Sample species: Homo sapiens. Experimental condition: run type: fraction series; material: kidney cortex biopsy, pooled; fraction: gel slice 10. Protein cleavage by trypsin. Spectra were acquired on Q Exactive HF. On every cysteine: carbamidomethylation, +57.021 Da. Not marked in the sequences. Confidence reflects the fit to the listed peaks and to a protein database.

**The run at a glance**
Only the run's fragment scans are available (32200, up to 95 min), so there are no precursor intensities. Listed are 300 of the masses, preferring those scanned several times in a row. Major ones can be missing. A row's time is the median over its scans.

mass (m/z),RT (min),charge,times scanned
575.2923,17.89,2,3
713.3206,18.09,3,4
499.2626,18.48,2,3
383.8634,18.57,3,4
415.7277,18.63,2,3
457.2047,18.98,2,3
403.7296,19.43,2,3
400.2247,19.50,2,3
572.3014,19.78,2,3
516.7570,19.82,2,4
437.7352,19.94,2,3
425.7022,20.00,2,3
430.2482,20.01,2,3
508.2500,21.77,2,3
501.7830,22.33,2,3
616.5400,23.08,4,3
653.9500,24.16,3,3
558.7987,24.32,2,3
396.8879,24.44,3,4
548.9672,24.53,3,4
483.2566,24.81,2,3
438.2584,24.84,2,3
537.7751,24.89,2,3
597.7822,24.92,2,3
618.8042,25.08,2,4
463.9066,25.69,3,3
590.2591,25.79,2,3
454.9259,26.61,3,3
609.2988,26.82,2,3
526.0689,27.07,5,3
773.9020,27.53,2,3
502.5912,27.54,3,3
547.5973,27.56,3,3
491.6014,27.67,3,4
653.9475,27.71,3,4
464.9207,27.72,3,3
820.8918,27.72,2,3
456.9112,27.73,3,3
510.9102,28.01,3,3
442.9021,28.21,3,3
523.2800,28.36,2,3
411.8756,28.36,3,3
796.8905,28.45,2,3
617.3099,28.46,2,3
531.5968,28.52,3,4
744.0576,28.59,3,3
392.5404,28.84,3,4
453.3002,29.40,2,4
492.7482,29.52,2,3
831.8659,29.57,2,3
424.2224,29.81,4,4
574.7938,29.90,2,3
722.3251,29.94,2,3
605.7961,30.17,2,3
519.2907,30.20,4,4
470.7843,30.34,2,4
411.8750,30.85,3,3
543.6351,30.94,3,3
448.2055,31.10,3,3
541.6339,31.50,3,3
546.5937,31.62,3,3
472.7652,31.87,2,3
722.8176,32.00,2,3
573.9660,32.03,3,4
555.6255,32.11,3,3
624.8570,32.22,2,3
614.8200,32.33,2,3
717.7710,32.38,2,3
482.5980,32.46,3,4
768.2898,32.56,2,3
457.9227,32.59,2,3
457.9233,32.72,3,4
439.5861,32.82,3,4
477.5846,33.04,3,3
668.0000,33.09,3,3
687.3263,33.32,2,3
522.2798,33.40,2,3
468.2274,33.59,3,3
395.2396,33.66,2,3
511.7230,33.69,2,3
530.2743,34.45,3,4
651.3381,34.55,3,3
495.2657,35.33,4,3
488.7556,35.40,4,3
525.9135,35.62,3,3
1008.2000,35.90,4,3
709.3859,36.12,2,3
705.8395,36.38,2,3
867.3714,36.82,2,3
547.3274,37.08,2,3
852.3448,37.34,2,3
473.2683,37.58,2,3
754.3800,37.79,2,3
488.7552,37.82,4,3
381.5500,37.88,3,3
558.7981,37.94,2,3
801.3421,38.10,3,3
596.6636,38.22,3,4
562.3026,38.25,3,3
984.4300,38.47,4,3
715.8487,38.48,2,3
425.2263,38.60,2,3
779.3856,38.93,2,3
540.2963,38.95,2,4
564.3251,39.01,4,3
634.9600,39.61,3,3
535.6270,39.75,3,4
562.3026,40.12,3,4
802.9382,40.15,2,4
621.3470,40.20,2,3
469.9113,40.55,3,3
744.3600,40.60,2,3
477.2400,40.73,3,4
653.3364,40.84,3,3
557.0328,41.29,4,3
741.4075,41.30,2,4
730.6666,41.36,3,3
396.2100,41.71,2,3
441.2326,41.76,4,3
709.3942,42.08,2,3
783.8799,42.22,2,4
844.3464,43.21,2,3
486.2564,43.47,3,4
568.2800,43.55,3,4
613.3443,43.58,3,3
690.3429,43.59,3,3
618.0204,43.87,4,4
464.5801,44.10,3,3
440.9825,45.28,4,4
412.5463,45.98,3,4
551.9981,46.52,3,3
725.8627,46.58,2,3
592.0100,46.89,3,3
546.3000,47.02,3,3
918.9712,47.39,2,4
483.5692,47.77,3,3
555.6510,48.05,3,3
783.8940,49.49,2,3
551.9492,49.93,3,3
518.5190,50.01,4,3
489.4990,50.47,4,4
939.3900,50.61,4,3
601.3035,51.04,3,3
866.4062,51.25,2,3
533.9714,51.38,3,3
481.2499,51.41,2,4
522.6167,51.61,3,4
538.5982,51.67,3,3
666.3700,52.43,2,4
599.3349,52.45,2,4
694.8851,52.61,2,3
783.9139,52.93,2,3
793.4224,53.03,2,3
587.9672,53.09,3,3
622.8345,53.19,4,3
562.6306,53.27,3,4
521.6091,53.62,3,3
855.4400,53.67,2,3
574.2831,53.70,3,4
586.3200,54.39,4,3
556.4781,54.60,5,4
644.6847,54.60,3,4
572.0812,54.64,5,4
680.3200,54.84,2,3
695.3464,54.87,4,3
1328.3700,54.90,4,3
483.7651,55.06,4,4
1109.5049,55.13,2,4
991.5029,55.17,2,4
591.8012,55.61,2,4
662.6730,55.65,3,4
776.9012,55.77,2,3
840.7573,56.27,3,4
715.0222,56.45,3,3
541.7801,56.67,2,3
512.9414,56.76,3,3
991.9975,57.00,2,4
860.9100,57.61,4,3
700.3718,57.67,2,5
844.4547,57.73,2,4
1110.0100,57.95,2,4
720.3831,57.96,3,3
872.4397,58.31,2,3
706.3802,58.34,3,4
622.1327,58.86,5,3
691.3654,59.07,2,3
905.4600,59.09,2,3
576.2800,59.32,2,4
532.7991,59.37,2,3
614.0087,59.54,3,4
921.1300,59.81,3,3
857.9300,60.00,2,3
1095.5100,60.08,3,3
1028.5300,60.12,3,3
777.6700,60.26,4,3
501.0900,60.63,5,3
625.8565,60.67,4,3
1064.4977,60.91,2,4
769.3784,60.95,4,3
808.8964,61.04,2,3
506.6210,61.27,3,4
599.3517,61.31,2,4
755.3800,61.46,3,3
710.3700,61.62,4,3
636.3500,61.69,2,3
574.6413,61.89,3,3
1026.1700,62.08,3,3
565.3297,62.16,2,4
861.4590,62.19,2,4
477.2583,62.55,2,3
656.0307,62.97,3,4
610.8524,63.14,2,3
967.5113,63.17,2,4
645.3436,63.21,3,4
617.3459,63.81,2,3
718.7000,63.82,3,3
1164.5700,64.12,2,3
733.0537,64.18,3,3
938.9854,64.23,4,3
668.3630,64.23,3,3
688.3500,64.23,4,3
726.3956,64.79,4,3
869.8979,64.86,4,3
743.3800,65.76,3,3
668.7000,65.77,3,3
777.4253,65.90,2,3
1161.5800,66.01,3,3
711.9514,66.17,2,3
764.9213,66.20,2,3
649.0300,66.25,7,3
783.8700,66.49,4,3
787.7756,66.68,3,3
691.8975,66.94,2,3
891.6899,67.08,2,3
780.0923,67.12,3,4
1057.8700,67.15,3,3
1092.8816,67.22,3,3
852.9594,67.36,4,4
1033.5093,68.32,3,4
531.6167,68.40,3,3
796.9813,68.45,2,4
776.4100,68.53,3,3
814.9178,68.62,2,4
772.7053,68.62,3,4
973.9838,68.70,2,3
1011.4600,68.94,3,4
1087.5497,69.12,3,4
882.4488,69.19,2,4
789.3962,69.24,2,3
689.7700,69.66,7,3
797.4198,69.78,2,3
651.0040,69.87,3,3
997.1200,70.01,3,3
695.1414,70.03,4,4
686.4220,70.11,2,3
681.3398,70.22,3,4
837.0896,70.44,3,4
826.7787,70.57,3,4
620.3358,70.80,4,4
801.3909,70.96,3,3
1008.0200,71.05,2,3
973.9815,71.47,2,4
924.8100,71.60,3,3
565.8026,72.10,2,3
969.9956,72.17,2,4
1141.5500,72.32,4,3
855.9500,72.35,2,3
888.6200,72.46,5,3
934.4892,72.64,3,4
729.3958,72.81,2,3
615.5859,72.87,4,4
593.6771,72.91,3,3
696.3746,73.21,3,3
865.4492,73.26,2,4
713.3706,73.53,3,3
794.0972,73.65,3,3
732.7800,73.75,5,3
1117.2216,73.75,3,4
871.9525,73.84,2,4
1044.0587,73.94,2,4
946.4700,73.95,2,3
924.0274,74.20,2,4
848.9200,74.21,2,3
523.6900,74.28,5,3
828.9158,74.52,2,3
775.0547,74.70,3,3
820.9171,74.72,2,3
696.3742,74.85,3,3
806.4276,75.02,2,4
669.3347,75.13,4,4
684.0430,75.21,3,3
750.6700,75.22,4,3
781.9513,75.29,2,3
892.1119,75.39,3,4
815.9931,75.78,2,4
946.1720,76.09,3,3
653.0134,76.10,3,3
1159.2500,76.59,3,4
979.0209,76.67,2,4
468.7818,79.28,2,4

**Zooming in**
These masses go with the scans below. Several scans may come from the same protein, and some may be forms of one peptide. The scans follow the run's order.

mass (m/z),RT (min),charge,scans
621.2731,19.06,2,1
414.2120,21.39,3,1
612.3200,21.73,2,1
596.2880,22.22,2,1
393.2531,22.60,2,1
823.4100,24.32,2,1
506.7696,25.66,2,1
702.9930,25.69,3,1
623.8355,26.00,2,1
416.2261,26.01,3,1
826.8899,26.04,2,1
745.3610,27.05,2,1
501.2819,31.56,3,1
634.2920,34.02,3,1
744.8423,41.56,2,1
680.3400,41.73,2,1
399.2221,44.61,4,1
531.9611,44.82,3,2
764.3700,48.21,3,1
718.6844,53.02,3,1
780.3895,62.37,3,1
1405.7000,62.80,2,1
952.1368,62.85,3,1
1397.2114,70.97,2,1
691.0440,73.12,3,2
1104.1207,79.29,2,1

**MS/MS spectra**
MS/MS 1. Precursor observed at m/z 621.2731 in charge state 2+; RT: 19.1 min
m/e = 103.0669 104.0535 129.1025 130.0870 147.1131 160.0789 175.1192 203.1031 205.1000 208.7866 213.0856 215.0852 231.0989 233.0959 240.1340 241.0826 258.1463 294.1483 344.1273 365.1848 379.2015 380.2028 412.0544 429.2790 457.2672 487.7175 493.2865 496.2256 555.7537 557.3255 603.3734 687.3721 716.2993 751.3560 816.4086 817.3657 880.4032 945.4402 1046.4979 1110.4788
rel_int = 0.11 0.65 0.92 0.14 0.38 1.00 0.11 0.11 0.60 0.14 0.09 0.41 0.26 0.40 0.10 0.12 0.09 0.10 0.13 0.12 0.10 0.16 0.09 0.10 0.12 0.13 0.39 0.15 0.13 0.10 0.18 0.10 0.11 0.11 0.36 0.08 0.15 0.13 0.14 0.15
Candidate sequences:
* MTEEEEKAM[Oxidation]K | 0.99
From: Sodium/glucose cotransporter 1 (SLC5A1, P13866)
Interpreted peaks: 104.0535 (Imm-M) | 129.1025 (y1-H2O+) | 130.0870 (y1-NH3+) | 147.1131 (y1+) | 203.1031 (TE-CO internal) | 205.1000 (a2+) | 213.0856 (TE-H2O internal) | 215.0852 (b2-H2O+) | 231.0989 (TE internal) | 233.0959 (b2+) | 240.1340 (EK-H2O internal) | 258.1463 (EK internal) | 294.1483 (y2+) | 344.1273 (b3-H2O+) | 365.1848 (y3+) | 429.2790 (y4-CH4SO+) | 493.2865 (y4+) | 496.2256 (y8-H2O++) | 555.7537 (y9++) | 687.3721 (y6-CH4SO+) | 751.3560 (y6+) | 816.4086 (y7-CH4SO+) | 880.4032 (y7+) | 1046.4979 (y9-CH4SO+)

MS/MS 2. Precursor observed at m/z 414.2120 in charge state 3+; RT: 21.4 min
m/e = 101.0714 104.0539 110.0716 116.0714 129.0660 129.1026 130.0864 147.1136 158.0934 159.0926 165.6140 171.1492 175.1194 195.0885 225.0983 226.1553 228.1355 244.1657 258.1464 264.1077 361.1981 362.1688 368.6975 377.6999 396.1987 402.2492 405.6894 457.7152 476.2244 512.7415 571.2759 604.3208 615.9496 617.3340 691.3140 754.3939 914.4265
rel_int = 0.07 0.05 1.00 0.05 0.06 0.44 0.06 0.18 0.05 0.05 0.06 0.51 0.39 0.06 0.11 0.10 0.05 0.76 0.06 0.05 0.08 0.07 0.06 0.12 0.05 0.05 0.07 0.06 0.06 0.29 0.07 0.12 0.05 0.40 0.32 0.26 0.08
Candidate sequences:
* VVQCHSQGGLR | 0.99
From: Exonuclease 3'-5' domain-containing protein 2 (EXD2, Q9NVH0)
Interpreted peaks: 101.0714 (Imm-Q) | 110.0716 (Imm-H) | 158.0934 (y1-NH3+) | 171.1492 (a2+) | 175.1194 (y1+) | 225.0983 (HS internal) | 228.1355 (VQ internal) | 368.6975 (y7-H2O++) | 377.6999 (y7++) | 402.2492 (y4+) | 457.7152 (y8++) | 512.7415 (y9-H2O++) | 571.2759 (y10++) | 617.3340 (y6+) | 754.3939 (y7+) | 914.4265 (y8+)

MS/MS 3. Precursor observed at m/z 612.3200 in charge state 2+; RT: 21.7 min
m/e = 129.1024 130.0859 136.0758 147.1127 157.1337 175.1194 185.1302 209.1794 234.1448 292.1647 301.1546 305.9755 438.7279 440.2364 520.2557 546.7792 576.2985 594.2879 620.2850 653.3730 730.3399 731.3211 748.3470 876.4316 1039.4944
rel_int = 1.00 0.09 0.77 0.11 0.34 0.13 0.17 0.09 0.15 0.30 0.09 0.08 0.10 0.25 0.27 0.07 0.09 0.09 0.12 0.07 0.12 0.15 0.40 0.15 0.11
Candidate sequences:
* LAYKQEEQSK | 0.99
From: Phosphatidylinositol-3-phosphate phosphatase MTMR1 (MTMR1, Q13613)
Interpreted peaks: 129.1024 (y1-H2O+) | 130.0859 (y1-NH3+) | 136.0758 (Imm-Y) | 147.1127 (y1+) | 157.1337 (a2+) | 185.1302 (b2+) | 234.1448 (y2+) | 292.1647 (YK internal) | 438.7279 (y7++) | 520.2557 (y8++) | 546.7792 (y9-H2O++) | 620.2850 (y5+) | 730.3399 (y6-H2O+) | 731.3211 (y6-NH3+) | 748.3470 (y6+) | 876.4316 (y7+) | 1039.4944 (y8+)

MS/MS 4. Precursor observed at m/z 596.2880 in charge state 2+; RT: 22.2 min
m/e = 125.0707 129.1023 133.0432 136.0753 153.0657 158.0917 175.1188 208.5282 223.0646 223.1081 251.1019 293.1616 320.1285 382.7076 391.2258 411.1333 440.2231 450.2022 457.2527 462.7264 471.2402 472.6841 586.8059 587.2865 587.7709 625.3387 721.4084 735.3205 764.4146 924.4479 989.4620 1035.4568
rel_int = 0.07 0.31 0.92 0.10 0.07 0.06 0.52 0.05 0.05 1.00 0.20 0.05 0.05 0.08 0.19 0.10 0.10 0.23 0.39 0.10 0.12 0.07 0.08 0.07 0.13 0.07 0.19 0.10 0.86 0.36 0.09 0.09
Candidate sequences:
* SYCPARPGQR | 0.80
From: Heat shock 70 kDa protein 12B (HSPA12B, Q96MM6), if the peptide is right
Interpreted peaks: 133.0432 (Imm-C(cam)) | 136.0753 (Imm-Y) | 158.0917 (y1-NH3+) | 175.1188 (y1+) | 223.1081 (a2+) | 251.1019 (b2+) | 382.7076 (y7-NH3++) | 391.2258 (y7++) | 411.1333 (b3+) | 440.2231 (y4-NH3+) | 457.2527 (y4+) | 462.7264 (y8-NH3++) | 471.2402 (y8++) | 587.2865 (parent-H2O++) | 587.7709 (parent-NH3++) | 735.3205 (b6+) | 764.4146 (y7-NH3+) | 924.4479 (y8-NH3+)

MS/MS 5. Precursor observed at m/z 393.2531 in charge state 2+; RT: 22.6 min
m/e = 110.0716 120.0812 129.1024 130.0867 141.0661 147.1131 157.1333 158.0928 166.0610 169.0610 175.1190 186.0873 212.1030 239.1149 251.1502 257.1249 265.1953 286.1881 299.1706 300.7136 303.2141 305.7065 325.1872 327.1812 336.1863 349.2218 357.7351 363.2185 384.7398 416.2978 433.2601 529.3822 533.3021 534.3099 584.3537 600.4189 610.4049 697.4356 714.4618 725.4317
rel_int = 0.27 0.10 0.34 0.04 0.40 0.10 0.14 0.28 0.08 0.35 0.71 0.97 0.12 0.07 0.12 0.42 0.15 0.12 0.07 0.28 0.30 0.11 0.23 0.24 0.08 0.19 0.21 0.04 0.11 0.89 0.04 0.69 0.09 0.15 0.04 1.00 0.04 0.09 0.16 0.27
Candidate sequences:
* ANALIKR | 0.99
From: Mitochondrial import receptor subunit TOM70 (TOMM70, O94826)
Interpreted peaks: 158.0928 (a2+) | 169.0610 (b2-NH3+) | 175.1190 (y1+) | 186.0873 (b2+) | 239.1149 (b3-H2O+) | 257.1249 (b3+) | 265.1953 (y4++) | 286.1881 (y2-NH3+) | 299.1706 (NAL internal) | 300.7136 (y5++) | 303.2141 (y2+) | 349.2218 (y6-NH3++) | 357.7351 (y6++) | 384.7398 (parent-NH3++) | 416.2978 (y3+) | 529.3822 (y4+) | 600.4189 (y5+) | 697.4356 (y6-NH3+) | 714.4618 (y6+)

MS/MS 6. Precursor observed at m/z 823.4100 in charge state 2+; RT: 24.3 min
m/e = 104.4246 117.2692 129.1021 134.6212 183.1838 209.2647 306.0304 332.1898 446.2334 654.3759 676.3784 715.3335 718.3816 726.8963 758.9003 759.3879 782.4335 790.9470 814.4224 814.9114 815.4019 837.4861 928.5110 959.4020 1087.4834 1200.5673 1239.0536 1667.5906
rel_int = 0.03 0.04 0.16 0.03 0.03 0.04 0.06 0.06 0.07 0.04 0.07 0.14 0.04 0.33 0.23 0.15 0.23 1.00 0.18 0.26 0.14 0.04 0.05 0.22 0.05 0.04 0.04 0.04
Candidate sequences:
* RENLSDEDKLNNAK | 0.90
From: Plastin-1 (PLS1, Q14651)
Interpreted peaks: 129.1021 (y1-H2O+) | 332.1898 (y3+) | 446.2334 (y4+) | 715.3335 (b6+) | 959.4020 (b8+) | 1087.4834 (b9+) | 1200.5673 (b10+)

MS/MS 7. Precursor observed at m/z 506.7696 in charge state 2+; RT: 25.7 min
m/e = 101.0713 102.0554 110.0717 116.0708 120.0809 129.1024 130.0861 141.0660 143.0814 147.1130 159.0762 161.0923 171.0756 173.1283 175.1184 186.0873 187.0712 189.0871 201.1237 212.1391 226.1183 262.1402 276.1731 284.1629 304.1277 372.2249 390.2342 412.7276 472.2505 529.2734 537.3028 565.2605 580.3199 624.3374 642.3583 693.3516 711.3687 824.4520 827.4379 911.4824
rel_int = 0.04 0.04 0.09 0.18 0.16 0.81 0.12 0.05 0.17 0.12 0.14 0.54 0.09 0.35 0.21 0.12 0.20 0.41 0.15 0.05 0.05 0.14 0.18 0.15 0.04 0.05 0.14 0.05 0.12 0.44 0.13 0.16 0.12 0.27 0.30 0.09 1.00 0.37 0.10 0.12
Candidate sequences:
* TSISSFKDK | 0.99
From: Plastin-1 (PLS1, Q14651)
Interpreted peaks: 120.0809 (Imm-F) | 129.1024 (y1-H2O+) | 130.0861 (y1-NH3+) | 147.1130 (y1+) | 161.0923 (a2+) | 171.0756 (b2-H2O+) | 173.1283 (SI-CO internal) | 189.0871 (b2+) | 201.1237 (SI internal) | 262.1402 (y2+) | 276.1731 (FK internal) | 284.1629 (b3-H2O+) | 372.2249 (y3-H2O+) | 390.2342 (y3+) | 412.7276 (y7++) | 537.3028 (y4+) | 624.3374 (y5+) | 693.3516 (y6-H2O+) | 711.3687 (y6+) | 824.4520 (y7+) | 911.4824 (y8+)

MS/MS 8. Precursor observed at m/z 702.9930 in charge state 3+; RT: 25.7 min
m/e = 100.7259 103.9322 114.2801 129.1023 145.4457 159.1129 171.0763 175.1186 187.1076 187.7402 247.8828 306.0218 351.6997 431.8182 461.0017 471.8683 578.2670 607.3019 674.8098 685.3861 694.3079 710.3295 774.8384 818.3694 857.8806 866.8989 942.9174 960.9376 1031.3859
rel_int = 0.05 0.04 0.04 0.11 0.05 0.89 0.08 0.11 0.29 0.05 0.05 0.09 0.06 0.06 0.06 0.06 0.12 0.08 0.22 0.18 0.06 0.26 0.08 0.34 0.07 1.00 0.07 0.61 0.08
Candidate sequences:
* SVSTPSEAGSQDSGDGAVGSRR | 0.90
From: a variant or close relative of Cytoplasmic dynein 1 intermediate chain 2 (DYNC1I2, Q13409)
Interpreted peaks: 159.1129 (a2+) | 175.1186 (y1+) | 187.1076 (b2+) | 351.6997 (y7++) | 674.8098 (y14++) | 685.3861 (y7-NH3+) | 710.3295 (y15++) | 774.8384 (y16++) | 818.3694 (y17++) | 857.8806 (y18-H2O++) | 866.8989 (y18++) | 960.9376 (y20++)

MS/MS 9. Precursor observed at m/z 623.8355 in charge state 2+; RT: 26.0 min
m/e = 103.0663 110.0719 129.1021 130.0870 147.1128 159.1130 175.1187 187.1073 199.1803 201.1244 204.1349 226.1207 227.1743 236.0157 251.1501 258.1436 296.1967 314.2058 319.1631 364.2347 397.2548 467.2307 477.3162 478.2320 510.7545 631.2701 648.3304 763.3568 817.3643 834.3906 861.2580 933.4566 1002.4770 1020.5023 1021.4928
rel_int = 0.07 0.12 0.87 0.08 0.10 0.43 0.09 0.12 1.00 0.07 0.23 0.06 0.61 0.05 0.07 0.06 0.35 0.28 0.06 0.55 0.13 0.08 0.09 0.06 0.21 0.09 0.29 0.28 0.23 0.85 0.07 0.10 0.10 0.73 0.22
Candidate sequences:
* ILSVADSNKDGK | 0.99
From: Plastin-1 (PLS1, Q14651)
Interpreted peaks: 129.1021 (y1-H2O+) | 130.0870 (y1-NH3+) | 147.1128 (y1+) | 187.1073 (y2-NH3+) | 199.1803 (a2+) | 201.1244 (LS internal) | 204.1349 (y2+) | 227.1743 (b2+) | 258.1436 (SVA internal) | 296.1967 (b3-H2O+) | 314.2058 (b3+) | 319.1631 (y3+) | 467.2307 (y9++) | 510.7545 (y10++) | 648.3304 (y6+) | 763.3568 (y7+) | 817.3643 (y8-NH3+) | 834.3906 (y8+) | 933.4566 (y9+) | 1002.4770 (y10-H2O+) | 1020.5023 (y10+)

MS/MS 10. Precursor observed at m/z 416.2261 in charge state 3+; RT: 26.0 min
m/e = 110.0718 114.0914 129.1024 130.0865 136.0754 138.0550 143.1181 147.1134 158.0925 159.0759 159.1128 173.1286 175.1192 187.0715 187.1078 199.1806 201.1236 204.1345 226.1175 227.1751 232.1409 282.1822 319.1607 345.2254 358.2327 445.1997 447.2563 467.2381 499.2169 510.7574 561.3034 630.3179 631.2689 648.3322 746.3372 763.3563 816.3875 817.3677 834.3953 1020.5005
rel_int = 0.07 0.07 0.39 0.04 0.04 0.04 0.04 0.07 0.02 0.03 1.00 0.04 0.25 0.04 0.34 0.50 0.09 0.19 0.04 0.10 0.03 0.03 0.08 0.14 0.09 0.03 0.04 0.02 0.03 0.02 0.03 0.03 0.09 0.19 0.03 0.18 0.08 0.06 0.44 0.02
The same neutral mass as scan 9, in a different charge state and at about the same time. Shared peaks include scan 9's y2+, y3+, y6+, y7+, y8+, y9++, y10+ and y10++.
Candidate sequences:
* ILSVADSNKDGK | 0.99
From: Plastin-1 (PLS1, Q14651)
Interpreted peaks: 129.1024 (y1-H2O+) | 130.0865 (y1-NH3+) | 147.1134 (y1+) | 159.0759 (AD-CO internal) | 173.1286 (LS-CO internal) | 187.0715 (AD internal) | 187.1078 (y2-NH3+) | 199.1806 (a2+) | 201.1236 (LS internal) | 204.1345 (y2+) | 227.1751 (b2+) | 319.1607 (y3+) | 447.2563 (y4+) | 467.2381 (y9++) | 510.7574 (y10++) | 561.3034 (y5+) | 630.3179 (y6-H2O+) | 648.3322 (y6+) | 746.3372 (y7-NH3+) | 763.3563 (y7+) | 816.3875 (y8-H2O+) | 817.3677 (y8-NH3+) | 834.3953 (y8+) | 1020.5005 (y10+)

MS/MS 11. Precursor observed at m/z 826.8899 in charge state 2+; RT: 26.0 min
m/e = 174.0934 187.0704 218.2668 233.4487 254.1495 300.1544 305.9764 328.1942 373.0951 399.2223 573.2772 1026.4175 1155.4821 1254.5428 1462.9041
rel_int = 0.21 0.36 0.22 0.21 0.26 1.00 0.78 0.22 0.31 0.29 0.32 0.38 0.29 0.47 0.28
Candidate sequences:
* EGIVVESNHDSHMAK | 0.90
From: Na(+)/H(+) exchange regulatory cofactor NHE-RF3 (PDZK1, Q5T2W1)
Interpreted peaks: 187.0704 (b2+) | 300.1544 (b3+) | 399.2223 (b4+) | 573.2772 (y5+) | 1155.4821 (y10+) | 1254.5428 (y11+)

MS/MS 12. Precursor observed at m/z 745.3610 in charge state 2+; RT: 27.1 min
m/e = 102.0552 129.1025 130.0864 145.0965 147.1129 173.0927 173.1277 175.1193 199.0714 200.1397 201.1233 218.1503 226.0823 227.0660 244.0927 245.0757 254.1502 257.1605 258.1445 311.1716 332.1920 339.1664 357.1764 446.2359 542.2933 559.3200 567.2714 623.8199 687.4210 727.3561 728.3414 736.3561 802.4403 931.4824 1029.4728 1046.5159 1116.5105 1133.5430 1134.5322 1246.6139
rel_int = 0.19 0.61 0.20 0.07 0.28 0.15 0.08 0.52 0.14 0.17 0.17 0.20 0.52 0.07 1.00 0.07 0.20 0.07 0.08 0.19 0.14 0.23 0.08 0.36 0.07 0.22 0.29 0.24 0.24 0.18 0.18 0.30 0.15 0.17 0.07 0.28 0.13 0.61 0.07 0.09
Candidate sequences:
* ENLSDEDKLNNAK | 0.99
From: Plastin-1 (PLS1, Q14651)
Interpreted peaks: 102.0552 (a1+) | 129.1025 (y1-H2O+) | 130.0864 (y1-NH3+) | 147.1129 (y1+) | 200.1397 (y2-H2O+) | 201.1233 (y2-NH3+) | 218.1503 (y2+) | 226.0823 (b2-H2O+) | 227.0660 (b2-NH3+) | 244.0927 (b2+) | 245.0757 (DE internal) | 332.1920 (y3+) | 339.1664 (b3-H2O+) | 357.1764 (b3+) | 446.2359 (y4+) | 542.2933 (y5-NH3+) | 559.3200 (y5+) | 567.2714 (y10++) | 623.8199 (y11++) | 687.4210 (y6+) | 736.3561 (parent-H2O++) | 802.4403 (y7+) | 931.4824 (y8+) | 1029.4728 (y9-NH3+) | 1046.5159 (y9+) | 1116.5105 (y10-NH3+) | 1133.5430 (y10+) | 1246.6139 (y11+)

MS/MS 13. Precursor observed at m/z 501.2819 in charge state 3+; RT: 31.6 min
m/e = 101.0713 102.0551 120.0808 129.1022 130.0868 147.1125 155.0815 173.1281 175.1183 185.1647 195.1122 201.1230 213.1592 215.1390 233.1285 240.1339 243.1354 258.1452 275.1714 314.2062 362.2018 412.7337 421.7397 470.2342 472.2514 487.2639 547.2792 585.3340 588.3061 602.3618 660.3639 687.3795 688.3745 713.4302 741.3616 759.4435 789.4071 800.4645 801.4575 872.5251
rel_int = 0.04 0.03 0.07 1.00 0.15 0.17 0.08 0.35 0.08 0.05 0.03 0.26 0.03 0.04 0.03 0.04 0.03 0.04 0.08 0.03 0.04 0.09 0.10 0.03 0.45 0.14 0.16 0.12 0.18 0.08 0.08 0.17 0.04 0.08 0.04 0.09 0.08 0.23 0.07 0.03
Candidate sequences:
* TRVDLKELGQSQK | 0.99
From: Na(+)/H(+) exchange regulatory cofactor NHE-RF3 (PDZK1, Q5T2W1)
Interpreted peaks: 101.0713 (Imm-Q) | 102.0551 (Imm-E) | 129.1022 (y1-H2O+) | 130.0868 (y1-NH3+) | 147.1125 (y1+) | 258.1452 (y2-NH3+) | 275.1714 (y2+) | 362.2018 (y3+) | 412.7337 (b7-H2O++) | 421.7397 (b7++) | 472.2514 (b4+) | 547.2792 (y5+) | 585.3340 (b5+) | 660.3639 (y6+) | 713.4302 (b6+) | 789.4071 (y7+)

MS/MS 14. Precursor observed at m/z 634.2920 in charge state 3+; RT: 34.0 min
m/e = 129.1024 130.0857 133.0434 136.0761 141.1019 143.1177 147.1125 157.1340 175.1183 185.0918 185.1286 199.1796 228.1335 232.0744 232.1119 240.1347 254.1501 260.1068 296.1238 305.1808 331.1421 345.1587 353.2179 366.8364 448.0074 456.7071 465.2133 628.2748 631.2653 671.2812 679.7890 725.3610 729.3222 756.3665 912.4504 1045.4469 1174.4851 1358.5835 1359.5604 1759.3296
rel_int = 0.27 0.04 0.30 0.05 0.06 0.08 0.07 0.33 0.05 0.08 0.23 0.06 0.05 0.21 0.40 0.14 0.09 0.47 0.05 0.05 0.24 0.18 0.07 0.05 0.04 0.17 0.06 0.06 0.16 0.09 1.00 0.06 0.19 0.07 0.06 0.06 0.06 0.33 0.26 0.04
Candidate sequences:
* IACVVPSECEKYCGTK | 0.99
From: Sodium/glucose cotransporter 1 (SLC5A1, P13866)
Interpreted peaks: 129.1024 (y1-H2O+) | 130.0857 (y1-NH3+) | 133.0434 (Imm-C(cam)) | 136.0761 (Imm-Y) | 147.1125 (y1+) | 157.1340 (a2+) | 185.0918 (PS internal) | 185.1286 (b2+) | 232.0744 (AC internal) | 232.1119 (CV-CO internal) | 260.1068 (CV internal) | 305.1808 (y3+) | 331.1421 (ACV internal) | 345.1587 (b3+) | 465.2133 (y4+) | 628.2748 (y5+) | 631.2653 (y10++) | 671.2812 (y11-NH3++) | 679.7890 (y11++) | 729.3222 (y12++) | 756.3665 (y6+) | 1045.4469 (y8+) | 1174.4851 (y9+) | 1358.5835 (y11+)

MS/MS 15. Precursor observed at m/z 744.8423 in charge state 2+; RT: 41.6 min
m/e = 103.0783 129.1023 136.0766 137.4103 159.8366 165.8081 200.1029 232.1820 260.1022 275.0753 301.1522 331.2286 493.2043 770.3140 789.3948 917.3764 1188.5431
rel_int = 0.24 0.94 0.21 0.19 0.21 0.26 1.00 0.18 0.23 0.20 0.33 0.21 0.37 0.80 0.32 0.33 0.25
Candidate sequences:
* AQTASLFYNCEGK | 0.90
From: Translation factor GUF1, mitochondrial (GUF1, Q8N442)
Interpreted peaks: 129.1023 (y1-H2O+) | 136.0766 (Imm-Y) | 200.1029 (b2+) | 301.1522 (b3+) | 493.2043 (y4+) | 770.3140 (y6+) | 917.3764 (y7+) | 1188.5431 (y10+)

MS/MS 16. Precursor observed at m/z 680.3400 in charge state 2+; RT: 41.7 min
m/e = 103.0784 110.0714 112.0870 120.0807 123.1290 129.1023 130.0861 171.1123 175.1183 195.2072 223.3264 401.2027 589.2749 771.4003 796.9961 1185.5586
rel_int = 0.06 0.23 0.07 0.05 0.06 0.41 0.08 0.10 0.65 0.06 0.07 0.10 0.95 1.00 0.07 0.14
Candidate sequences:
* [Acetyl]-SSLAVRDPAMDR | 0.70
From: Cleavage stimulation factor subunit 2 tau variant (CSTF2T, Q9H0L4), if the peptide is right
Interpreted peaks: 112.0870 (Imm-R-NH3) | 171.1123 (AV internal) | 175.1183 (y1+) | 401.2027 (b4+) | 589.2749 (y5+) | 771.4003 (b7+) | 1185.5586 (b11+)

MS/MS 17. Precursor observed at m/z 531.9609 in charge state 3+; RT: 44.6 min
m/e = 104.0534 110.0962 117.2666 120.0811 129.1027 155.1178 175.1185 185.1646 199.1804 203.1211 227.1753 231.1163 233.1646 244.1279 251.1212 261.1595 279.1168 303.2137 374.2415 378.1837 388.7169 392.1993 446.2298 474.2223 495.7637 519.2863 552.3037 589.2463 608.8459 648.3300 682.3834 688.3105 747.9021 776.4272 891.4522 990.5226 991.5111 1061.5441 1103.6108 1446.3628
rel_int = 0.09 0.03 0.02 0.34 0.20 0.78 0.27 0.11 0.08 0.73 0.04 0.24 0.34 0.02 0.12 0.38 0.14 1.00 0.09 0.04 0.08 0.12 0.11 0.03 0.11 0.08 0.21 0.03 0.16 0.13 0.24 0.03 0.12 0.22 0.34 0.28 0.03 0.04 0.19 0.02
Candidate sequences:
* VMFLLVDKETDKR | 0.99
From: Na(+)/H(+) exchange regulatory cofactor NHE-RF3 (PDZK1, Q5T2W1) (or a close relative)
Interpreted peaks: 104.0534 (Imm-M) | 120.0811 (Imm-F) | 175.1185 (y1+) | 199.1804 (LL-CO internal) | 203.1211 (a2+) | 227.1753 (LL internal) | 231.1163 (b2+) | 233.1646 (FL-CO internal) | 244.1279 (DK internal) | 251.1212 (MF-CO internal) | 261.1595 (FL internal) | 279.1168 (MF internal) | 303.2137 (y2+) | 374.2415 (FLL internal) | 378.1837 (b3+) | 388.7169 (y6++) | 392.1993 (MFL internal) | 446.2298 (y7++) | 474.2223 (DKET internal) | 495.7637 (y8++) | 519.2863 (y4+) | 552.3037 (y9++) | 608.8459 (y10++) | 648.3300 (y5+) | 682.3834 (y11++) | 747.9021 (y12++) | 776.4272 (y6+) | 891.4522 (y7+) | 990.5226 (y8+) | 1103.6108 (y9+)

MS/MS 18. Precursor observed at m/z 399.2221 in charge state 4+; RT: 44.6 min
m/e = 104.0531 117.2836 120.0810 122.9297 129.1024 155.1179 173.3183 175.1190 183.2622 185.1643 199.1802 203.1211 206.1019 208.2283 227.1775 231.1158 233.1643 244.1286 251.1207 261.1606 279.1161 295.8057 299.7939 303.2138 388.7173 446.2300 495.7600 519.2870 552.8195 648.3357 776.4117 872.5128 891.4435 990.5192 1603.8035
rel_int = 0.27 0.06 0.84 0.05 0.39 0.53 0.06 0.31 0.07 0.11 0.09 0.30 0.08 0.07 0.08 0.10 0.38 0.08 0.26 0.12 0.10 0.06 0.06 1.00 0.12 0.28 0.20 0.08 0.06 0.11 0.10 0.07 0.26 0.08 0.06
The same neutral mass as scan 17, at another charge and at about the same time. Shared peaks include that scan's y2+, y4+, y5+, y6++, y7+, y7++, y8+ and y8++.
Candidate sequences:
* VMFLLVDKETDKR | 0.99
From: Na(+)/H(+) exchange regulatory cofactor NHE-RF3 (PDZK1, Q5T2W1) (or a close relative)
Interpreted peaks: 104.0531 (Imm-M) | 120.0810 (Imm-F) | 175.1190 (y1+) | 203.1211 (a2+) | 231.1158 (b2+) | 233.1643 (FL-CO internal) | 244.1286 (DK internal) | 251.1207 (MF-CO internal) | 261.1606 (FL internal) | 279.1161 (MF internal) | 303.2138 (y2+) | 388.7173 (y6++) | 446.2300 (y7++) | 495.7600 (y8++) | 519.2870 (y4+) | 648.3357 (y5+) | 891.4435 (y7+) | 990.5192 (y8+)

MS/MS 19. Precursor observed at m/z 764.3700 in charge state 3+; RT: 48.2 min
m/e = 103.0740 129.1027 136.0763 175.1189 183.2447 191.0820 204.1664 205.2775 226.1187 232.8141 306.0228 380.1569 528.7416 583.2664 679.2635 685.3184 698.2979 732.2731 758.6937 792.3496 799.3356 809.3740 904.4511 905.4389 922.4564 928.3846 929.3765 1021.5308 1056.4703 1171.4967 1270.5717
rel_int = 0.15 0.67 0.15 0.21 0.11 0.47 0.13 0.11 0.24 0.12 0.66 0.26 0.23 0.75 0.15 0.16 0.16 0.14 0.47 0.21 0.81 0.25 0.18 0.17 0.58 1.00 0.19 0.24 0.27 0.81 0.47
Candidate sequences:
* KGGDQTSLLVVDKETDNMYR, carrying a sodium ion in place of a proton (+21.982 Da) at an undetermined site | 0.90
From: Na(+)/H(+) exchange regulatory cofactor NHE-RF3 (PDZK1, Q5T2W1) (or a close relative)
Interpreted peaks: 136.0763 (Imm-Y) | 175.1189 (y1+) | 226.1187 (b3-NH3+) | 380.1569 (b4+) | 528.7416 (y8++) | 583.2664 (y4+) | 679.2635 (b7-NH3+) | 685.3184 (y11++) | 698.2979 (y5+) | 758.6937 (parent-NH3+++) | 792.3496 (b8-NH3+) | 799.3356 (y6+) | 809.3740 (b8+) | 904.4511 (b9-H2O+) | 905.4389 (b9-NH3+) | 922.4564 (b9+) | 928.3846 (y7+) | 1021.5308 (b10+) | 1056.4703 (y8+) | 1171.4967 (y9+) | 1270.5717 (y10+)

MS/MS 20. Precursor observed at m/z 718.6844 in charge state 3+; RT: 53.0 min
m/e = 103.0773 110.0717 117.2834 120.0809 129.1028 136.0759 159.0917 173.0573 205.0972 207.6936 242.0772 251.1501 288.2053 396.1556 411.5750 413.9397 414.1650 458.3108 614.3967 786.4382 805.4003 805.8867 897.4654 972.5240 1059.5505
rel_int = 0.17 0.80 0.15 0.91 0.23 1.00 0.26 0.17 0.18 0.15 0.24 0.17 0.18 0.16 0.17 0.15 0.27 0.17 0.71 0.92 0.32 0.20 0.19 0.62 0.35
Candidate sequences: no confident match

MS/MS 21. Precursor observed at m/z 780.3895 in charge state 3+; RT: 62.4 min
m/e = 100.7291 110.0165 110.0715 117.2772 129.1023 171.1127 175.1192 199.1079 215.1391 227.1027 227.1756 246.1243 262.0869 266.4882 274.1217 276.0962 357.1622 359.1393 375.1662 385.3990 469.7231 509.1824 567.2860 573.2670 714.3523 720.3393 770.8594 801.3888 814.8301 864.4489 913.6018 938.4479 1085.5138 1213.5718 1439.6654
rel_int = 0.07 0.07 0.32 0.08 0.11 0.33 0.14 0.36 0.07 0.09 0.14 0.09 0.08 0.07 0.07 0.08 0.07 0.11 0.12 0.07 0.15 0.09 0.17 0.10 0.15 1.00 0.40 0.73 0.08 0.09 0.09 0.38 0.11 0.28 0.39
Candidate sequences:
* TPTCLLLTPEGAFHSFGYTAR | 0.99
From: Heat shock 70 kDa protein 12B (HSPA12B, Q96MM6)
Interpreted peaks: 110.0715 (Imm-H) | 171.1127 (a2+) | 175.1192 (y1+) | 199.1079 (b2+) | 215.1391 (LT internal) | 227.1027 (PE internal) | 227.1756 (LL internal) | 246.1243 (CL-CO internal) | 262.0869 (TC internal) | 274.1217 (CL internal) | 359.1393 (PTC internal) | 375.1662 (TCL internal) | 469.7231 (y8++) | 567.2860 (y5+) | 573.2670 (b5+) | 714.3523 (y6+) | 720.3393 (y13++) | 770.8594 (y14++) | 801.3888 (y7+) | 938.4479 (y8+) | 1085.5138 (y9+) | 1213.5718 (y11+) | 1439.6654 (y13+)

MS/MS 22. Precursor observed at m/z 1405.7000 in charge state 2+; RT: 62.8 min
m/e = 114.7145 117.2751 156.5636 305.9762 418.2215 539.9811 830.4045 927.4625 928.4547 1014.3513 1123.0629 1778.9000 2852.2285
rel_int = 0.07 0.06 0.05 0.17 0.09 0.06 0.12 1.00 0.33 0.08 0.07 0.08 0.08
Candidate sequences:
* EAEALLQSM[Oxidation]GLTPESPIVPPPMSPSSK as its M+1 isotope | 0.50
* EAEALLQ[Deamidated]SM[Oxidation]GLTPESPIVPPPMSPSSK | 0.10
From: a variant or close relative of Cytoplasmic dynein 1 intermediate chain 2 (DYNC1I2, Q13409), if the peptide is right
Interpreted peaks, assuming the first: 418.2215 (y4+) | 830.4045 (y8+) | 927.4625 (y9+)

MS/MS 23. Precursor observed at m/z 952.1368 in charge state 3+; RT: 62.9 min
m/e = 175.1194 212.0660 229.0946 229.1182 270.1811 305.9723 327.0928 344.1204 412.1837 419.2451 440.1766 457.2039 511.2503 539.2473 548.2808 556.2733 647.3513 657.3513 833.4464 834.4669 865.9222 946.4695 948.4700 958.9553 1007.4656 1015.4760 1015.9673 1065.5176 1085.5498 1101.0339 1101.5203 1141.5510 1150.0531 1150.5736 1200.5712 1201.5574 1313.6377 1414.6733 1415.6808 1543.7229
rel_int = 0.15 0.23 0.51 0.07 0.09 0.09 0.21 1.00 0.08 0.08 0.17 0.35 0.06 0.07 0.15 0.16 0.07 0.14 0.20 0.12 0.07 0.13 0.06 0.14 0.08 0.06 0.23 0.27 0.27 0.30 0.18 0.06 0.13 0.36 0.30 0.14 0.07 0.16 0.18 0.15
Candidate sequences:
* NNDLVVAVNGESVETLDHDSVVEMIR | 0.99
From: Na(+)/H(+) exchange regulatory cofactor NHE-RF3 (PDZK1, Q5T2W1) (or a close relative)
Interpreted peaks: 175.1194 (y1+) | 212.0660 (b2-NH3+) | 229.0946 (b2+) | 229.1182 (DL internal) | 270.1811 (VVA internal) | 327.0928 (b3-NH3+) | 344.1204 (b3+) | 419.2451 (y3+) | 440.1766 (b4-NH3+) | 457.2039 (b4+) | 539.2473 (b5-NH3+) | 548.2808 (y4+) | 556.2733 (b5+) | 647.3513 (y5+) | 833.4464 (y7+) | 946.4695 (parent-NH3+++) | 948.4700 (y8+) | 1015.4760 (y18++) | 1085.5498 (y9+) | 1141.5510 (y21-NH3++) | 1150.0531 (y21++) | 1200.5712 (y10+) | 1313.6377 (y11+) | 1414.6733 (y12+) | 1415.6808 (y12+ 13C) | 1543.7229 (y13+)

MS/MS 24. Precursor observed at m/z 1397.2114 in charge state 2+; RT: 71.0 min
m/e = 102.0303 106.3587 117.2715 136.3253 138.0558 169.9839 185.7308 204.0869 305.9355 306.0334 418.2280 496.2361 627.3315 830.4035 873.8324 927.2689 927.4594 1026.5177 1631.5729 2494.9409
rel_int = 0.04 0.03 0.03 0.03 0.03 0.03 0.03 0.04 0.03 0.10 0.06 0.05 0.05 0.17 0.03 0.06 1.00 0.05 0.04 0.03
Candidate sequences:
* EAEALLQSMGLTPESPIVPPPMSPSSK | 0.60
From: a variant or close relative of Cytoplasmic dynein 1 intermediate chain 2 (DYNC1I2, Q13409), if the peptide is right
Interpreted peaks: 418.2280 (y4+) | 496.2361 (b5-H2O+) | 627.3315 (b6+) | 830.4035 (y8+) | 927.4594 (y9+) | 1026.5177 (y10+)

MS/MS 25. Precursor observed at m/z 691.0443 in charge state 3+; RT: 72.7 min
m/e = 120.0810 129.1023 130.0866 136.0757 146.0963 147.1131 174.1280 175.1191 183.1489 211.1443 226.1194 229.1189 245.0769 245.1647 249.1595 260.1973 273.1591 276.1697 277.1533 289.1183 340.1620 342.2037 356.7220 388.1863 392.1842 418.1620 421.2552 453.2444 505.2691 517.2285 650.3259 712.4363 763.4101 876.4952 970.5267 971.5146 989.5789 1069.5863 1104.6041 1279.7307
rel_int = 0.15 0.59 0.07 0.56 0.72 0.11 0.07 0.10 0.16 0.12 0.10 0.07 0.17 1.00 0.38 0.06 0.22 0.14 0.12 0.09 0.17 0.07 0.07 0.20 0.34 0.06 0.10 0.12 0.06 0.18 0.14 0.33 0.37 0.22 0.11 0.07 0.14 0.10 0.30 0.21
Candidate sequences: no peptide assigned

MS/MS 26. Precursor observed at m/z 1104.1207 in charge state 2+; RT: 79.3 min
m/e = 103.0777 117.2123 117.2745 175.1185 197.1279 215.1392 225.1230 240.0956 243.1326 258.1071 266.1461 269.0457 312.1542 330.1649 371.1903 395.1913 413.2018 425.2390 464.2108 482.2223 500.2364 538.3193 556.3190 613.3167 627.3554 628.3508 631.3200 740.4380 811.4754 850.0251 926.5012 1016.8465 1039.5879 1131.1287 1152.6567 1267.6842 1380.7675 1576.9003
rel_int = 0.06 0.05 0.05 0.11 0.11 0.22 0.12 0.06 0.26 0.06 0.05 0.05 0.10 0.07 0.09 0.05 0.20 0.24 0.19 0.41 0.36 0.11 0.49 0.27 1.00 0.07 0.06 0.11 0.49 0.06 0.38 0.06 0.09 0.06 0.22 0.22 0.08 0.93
Candidate sequences:
* [Acetyl]-SISTSLPVLDLIDAIAPNAVR | 0.85
From: Plastin-1 (PLS1, Q14651)
Interpreted peaks: 175.1185 (y1+) | 197.1279 (PV internal) | 215.1392 (a2+) | 225.1230 (b2-H2O+) | 243.1326 (b2+) | 312.1542 (b3-H2O+) | 330.1649 (b3+) | 371.1903 (DAIA internal) | 413.2018 (b4-H2O+) | 425.2390 (PVLD internal) | 500.2364 (b5-H2O+) | 538.3193 (PVLDL internal) | 556.3190 (y5+) | 613.3167 (b6-H2O+) | 627.3554 (y6+) | 631.3200 (b6+) | 740.4380 (y7+) | 811.4754 (y8+) | 926.5012 (y9+) | 1039.5879 (y10+) | 1152.6567 (y11+) | 1267.6842 (y12+) | 1380.7675 (y13+) | 1576.9003 (y15+)

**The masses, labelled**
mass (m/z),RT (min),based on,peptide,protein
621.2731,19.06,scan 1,MTEEEEKAM[Oxidation]K,SLC5A1
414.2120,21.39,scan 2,VVQCHSQGGLR,EXD2
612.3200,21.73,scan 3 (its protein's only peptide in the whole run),LAYKQEEQSK,MTMR1 (rests on one peptide)
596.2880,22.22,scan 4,SYCPARPGQR (uncertain),"HSPA12B, if the peptide is right"
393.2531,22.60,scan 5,ANALIKR,TOMM70
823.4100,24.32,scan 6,RENLSDEDKLNNAK,PLS1
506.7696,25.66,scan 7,TSISSFKDK,PLS1
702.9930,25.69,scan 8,SVSTPSEAGSQDSGDGAVGSRR,a variant or close relative of DYNC1I2
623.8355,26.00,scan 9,ILSVADSNKDGK,PLS1
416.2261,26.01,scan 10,ILSVADSNKDGK,PLS1
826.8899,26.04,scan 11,EGIVVESNHDSHMAK,PDZK1
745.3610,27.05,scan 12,ENLSDEDKLNNAK,PLS1
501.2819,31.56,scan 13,TRVDLKELGQSQK,PDZK1
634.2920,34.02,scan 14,IACVVPSECEKYCGTK,SLC5A1
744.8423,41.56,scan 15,AQTASLFYNCEGK,GUF1
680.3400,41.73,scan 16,[Acetyl]-SSLAVRDPAMDR (uncertain),"CSTF2T, if the peptide is right"
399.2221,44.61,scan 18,VMFLLVDKETDKR,PDZK1 (or a close relative)
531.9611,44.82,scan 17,VMFLLVDKETDKR,PDZK1 (or a close relative)
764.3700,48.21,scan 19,"KGGDQTSLLVVDKETDNMYR, carrying a sodium ion in place of a proton (+21.982 Da) at an undetermined site",PDZK1 (or a close relative)
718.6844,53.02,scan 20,unlabelled,-
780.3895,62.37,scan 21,TPTCLLLTPEGAFHSFGYTAR,HSPA12B
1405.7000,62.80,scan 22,EAEALLQSM[Oxidation]GLTPESPIVPPPMSPSSK as its M+1 isotope (uncertain),"a variant or close relative of DYNC1I2, if the peptide is right"
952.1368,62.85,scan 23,NNDLVVAVNGESVETLDHDSVVEMIR,PDZK1 (or a close relative)
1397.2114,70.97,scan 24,EAEALLQSMGLTPESPIVPPPMSPSSK (uncertain),"a variant or close relative of DYNC1I2, if the peptide is right"
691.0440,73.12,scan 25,unlabelled,-
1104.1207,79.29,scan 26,[Acetyl]-SISTSLPVLDLIDAIAPNAVR,PLS1

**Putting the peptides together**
- Scans 1 and 14: 2 peptides of Sodium/glucose cotransporter 1 (SLC5A1, P13866). These scans cover residues 343-358 and 620-629 of its 664 residues.
- Scans 6, 7, 9, 10, 12 and 26: 5 peptides of Plastin-1 (PLS1, Q14651). These scans cover residues 59-70, 537-566 and 572-585 of its 629 residues.
- Scans 11, 13, 17, 18, 19 and 23: 5 peptides of Na(+)/H(+) exchange regulatory cofactor NHE-RF3 (PDZK1, Q5T2W1). These scans cover residues 98-110, 207-219, 284-329 and 486-500 of its 519 residues. 3 of the peptides could also come from a close relative.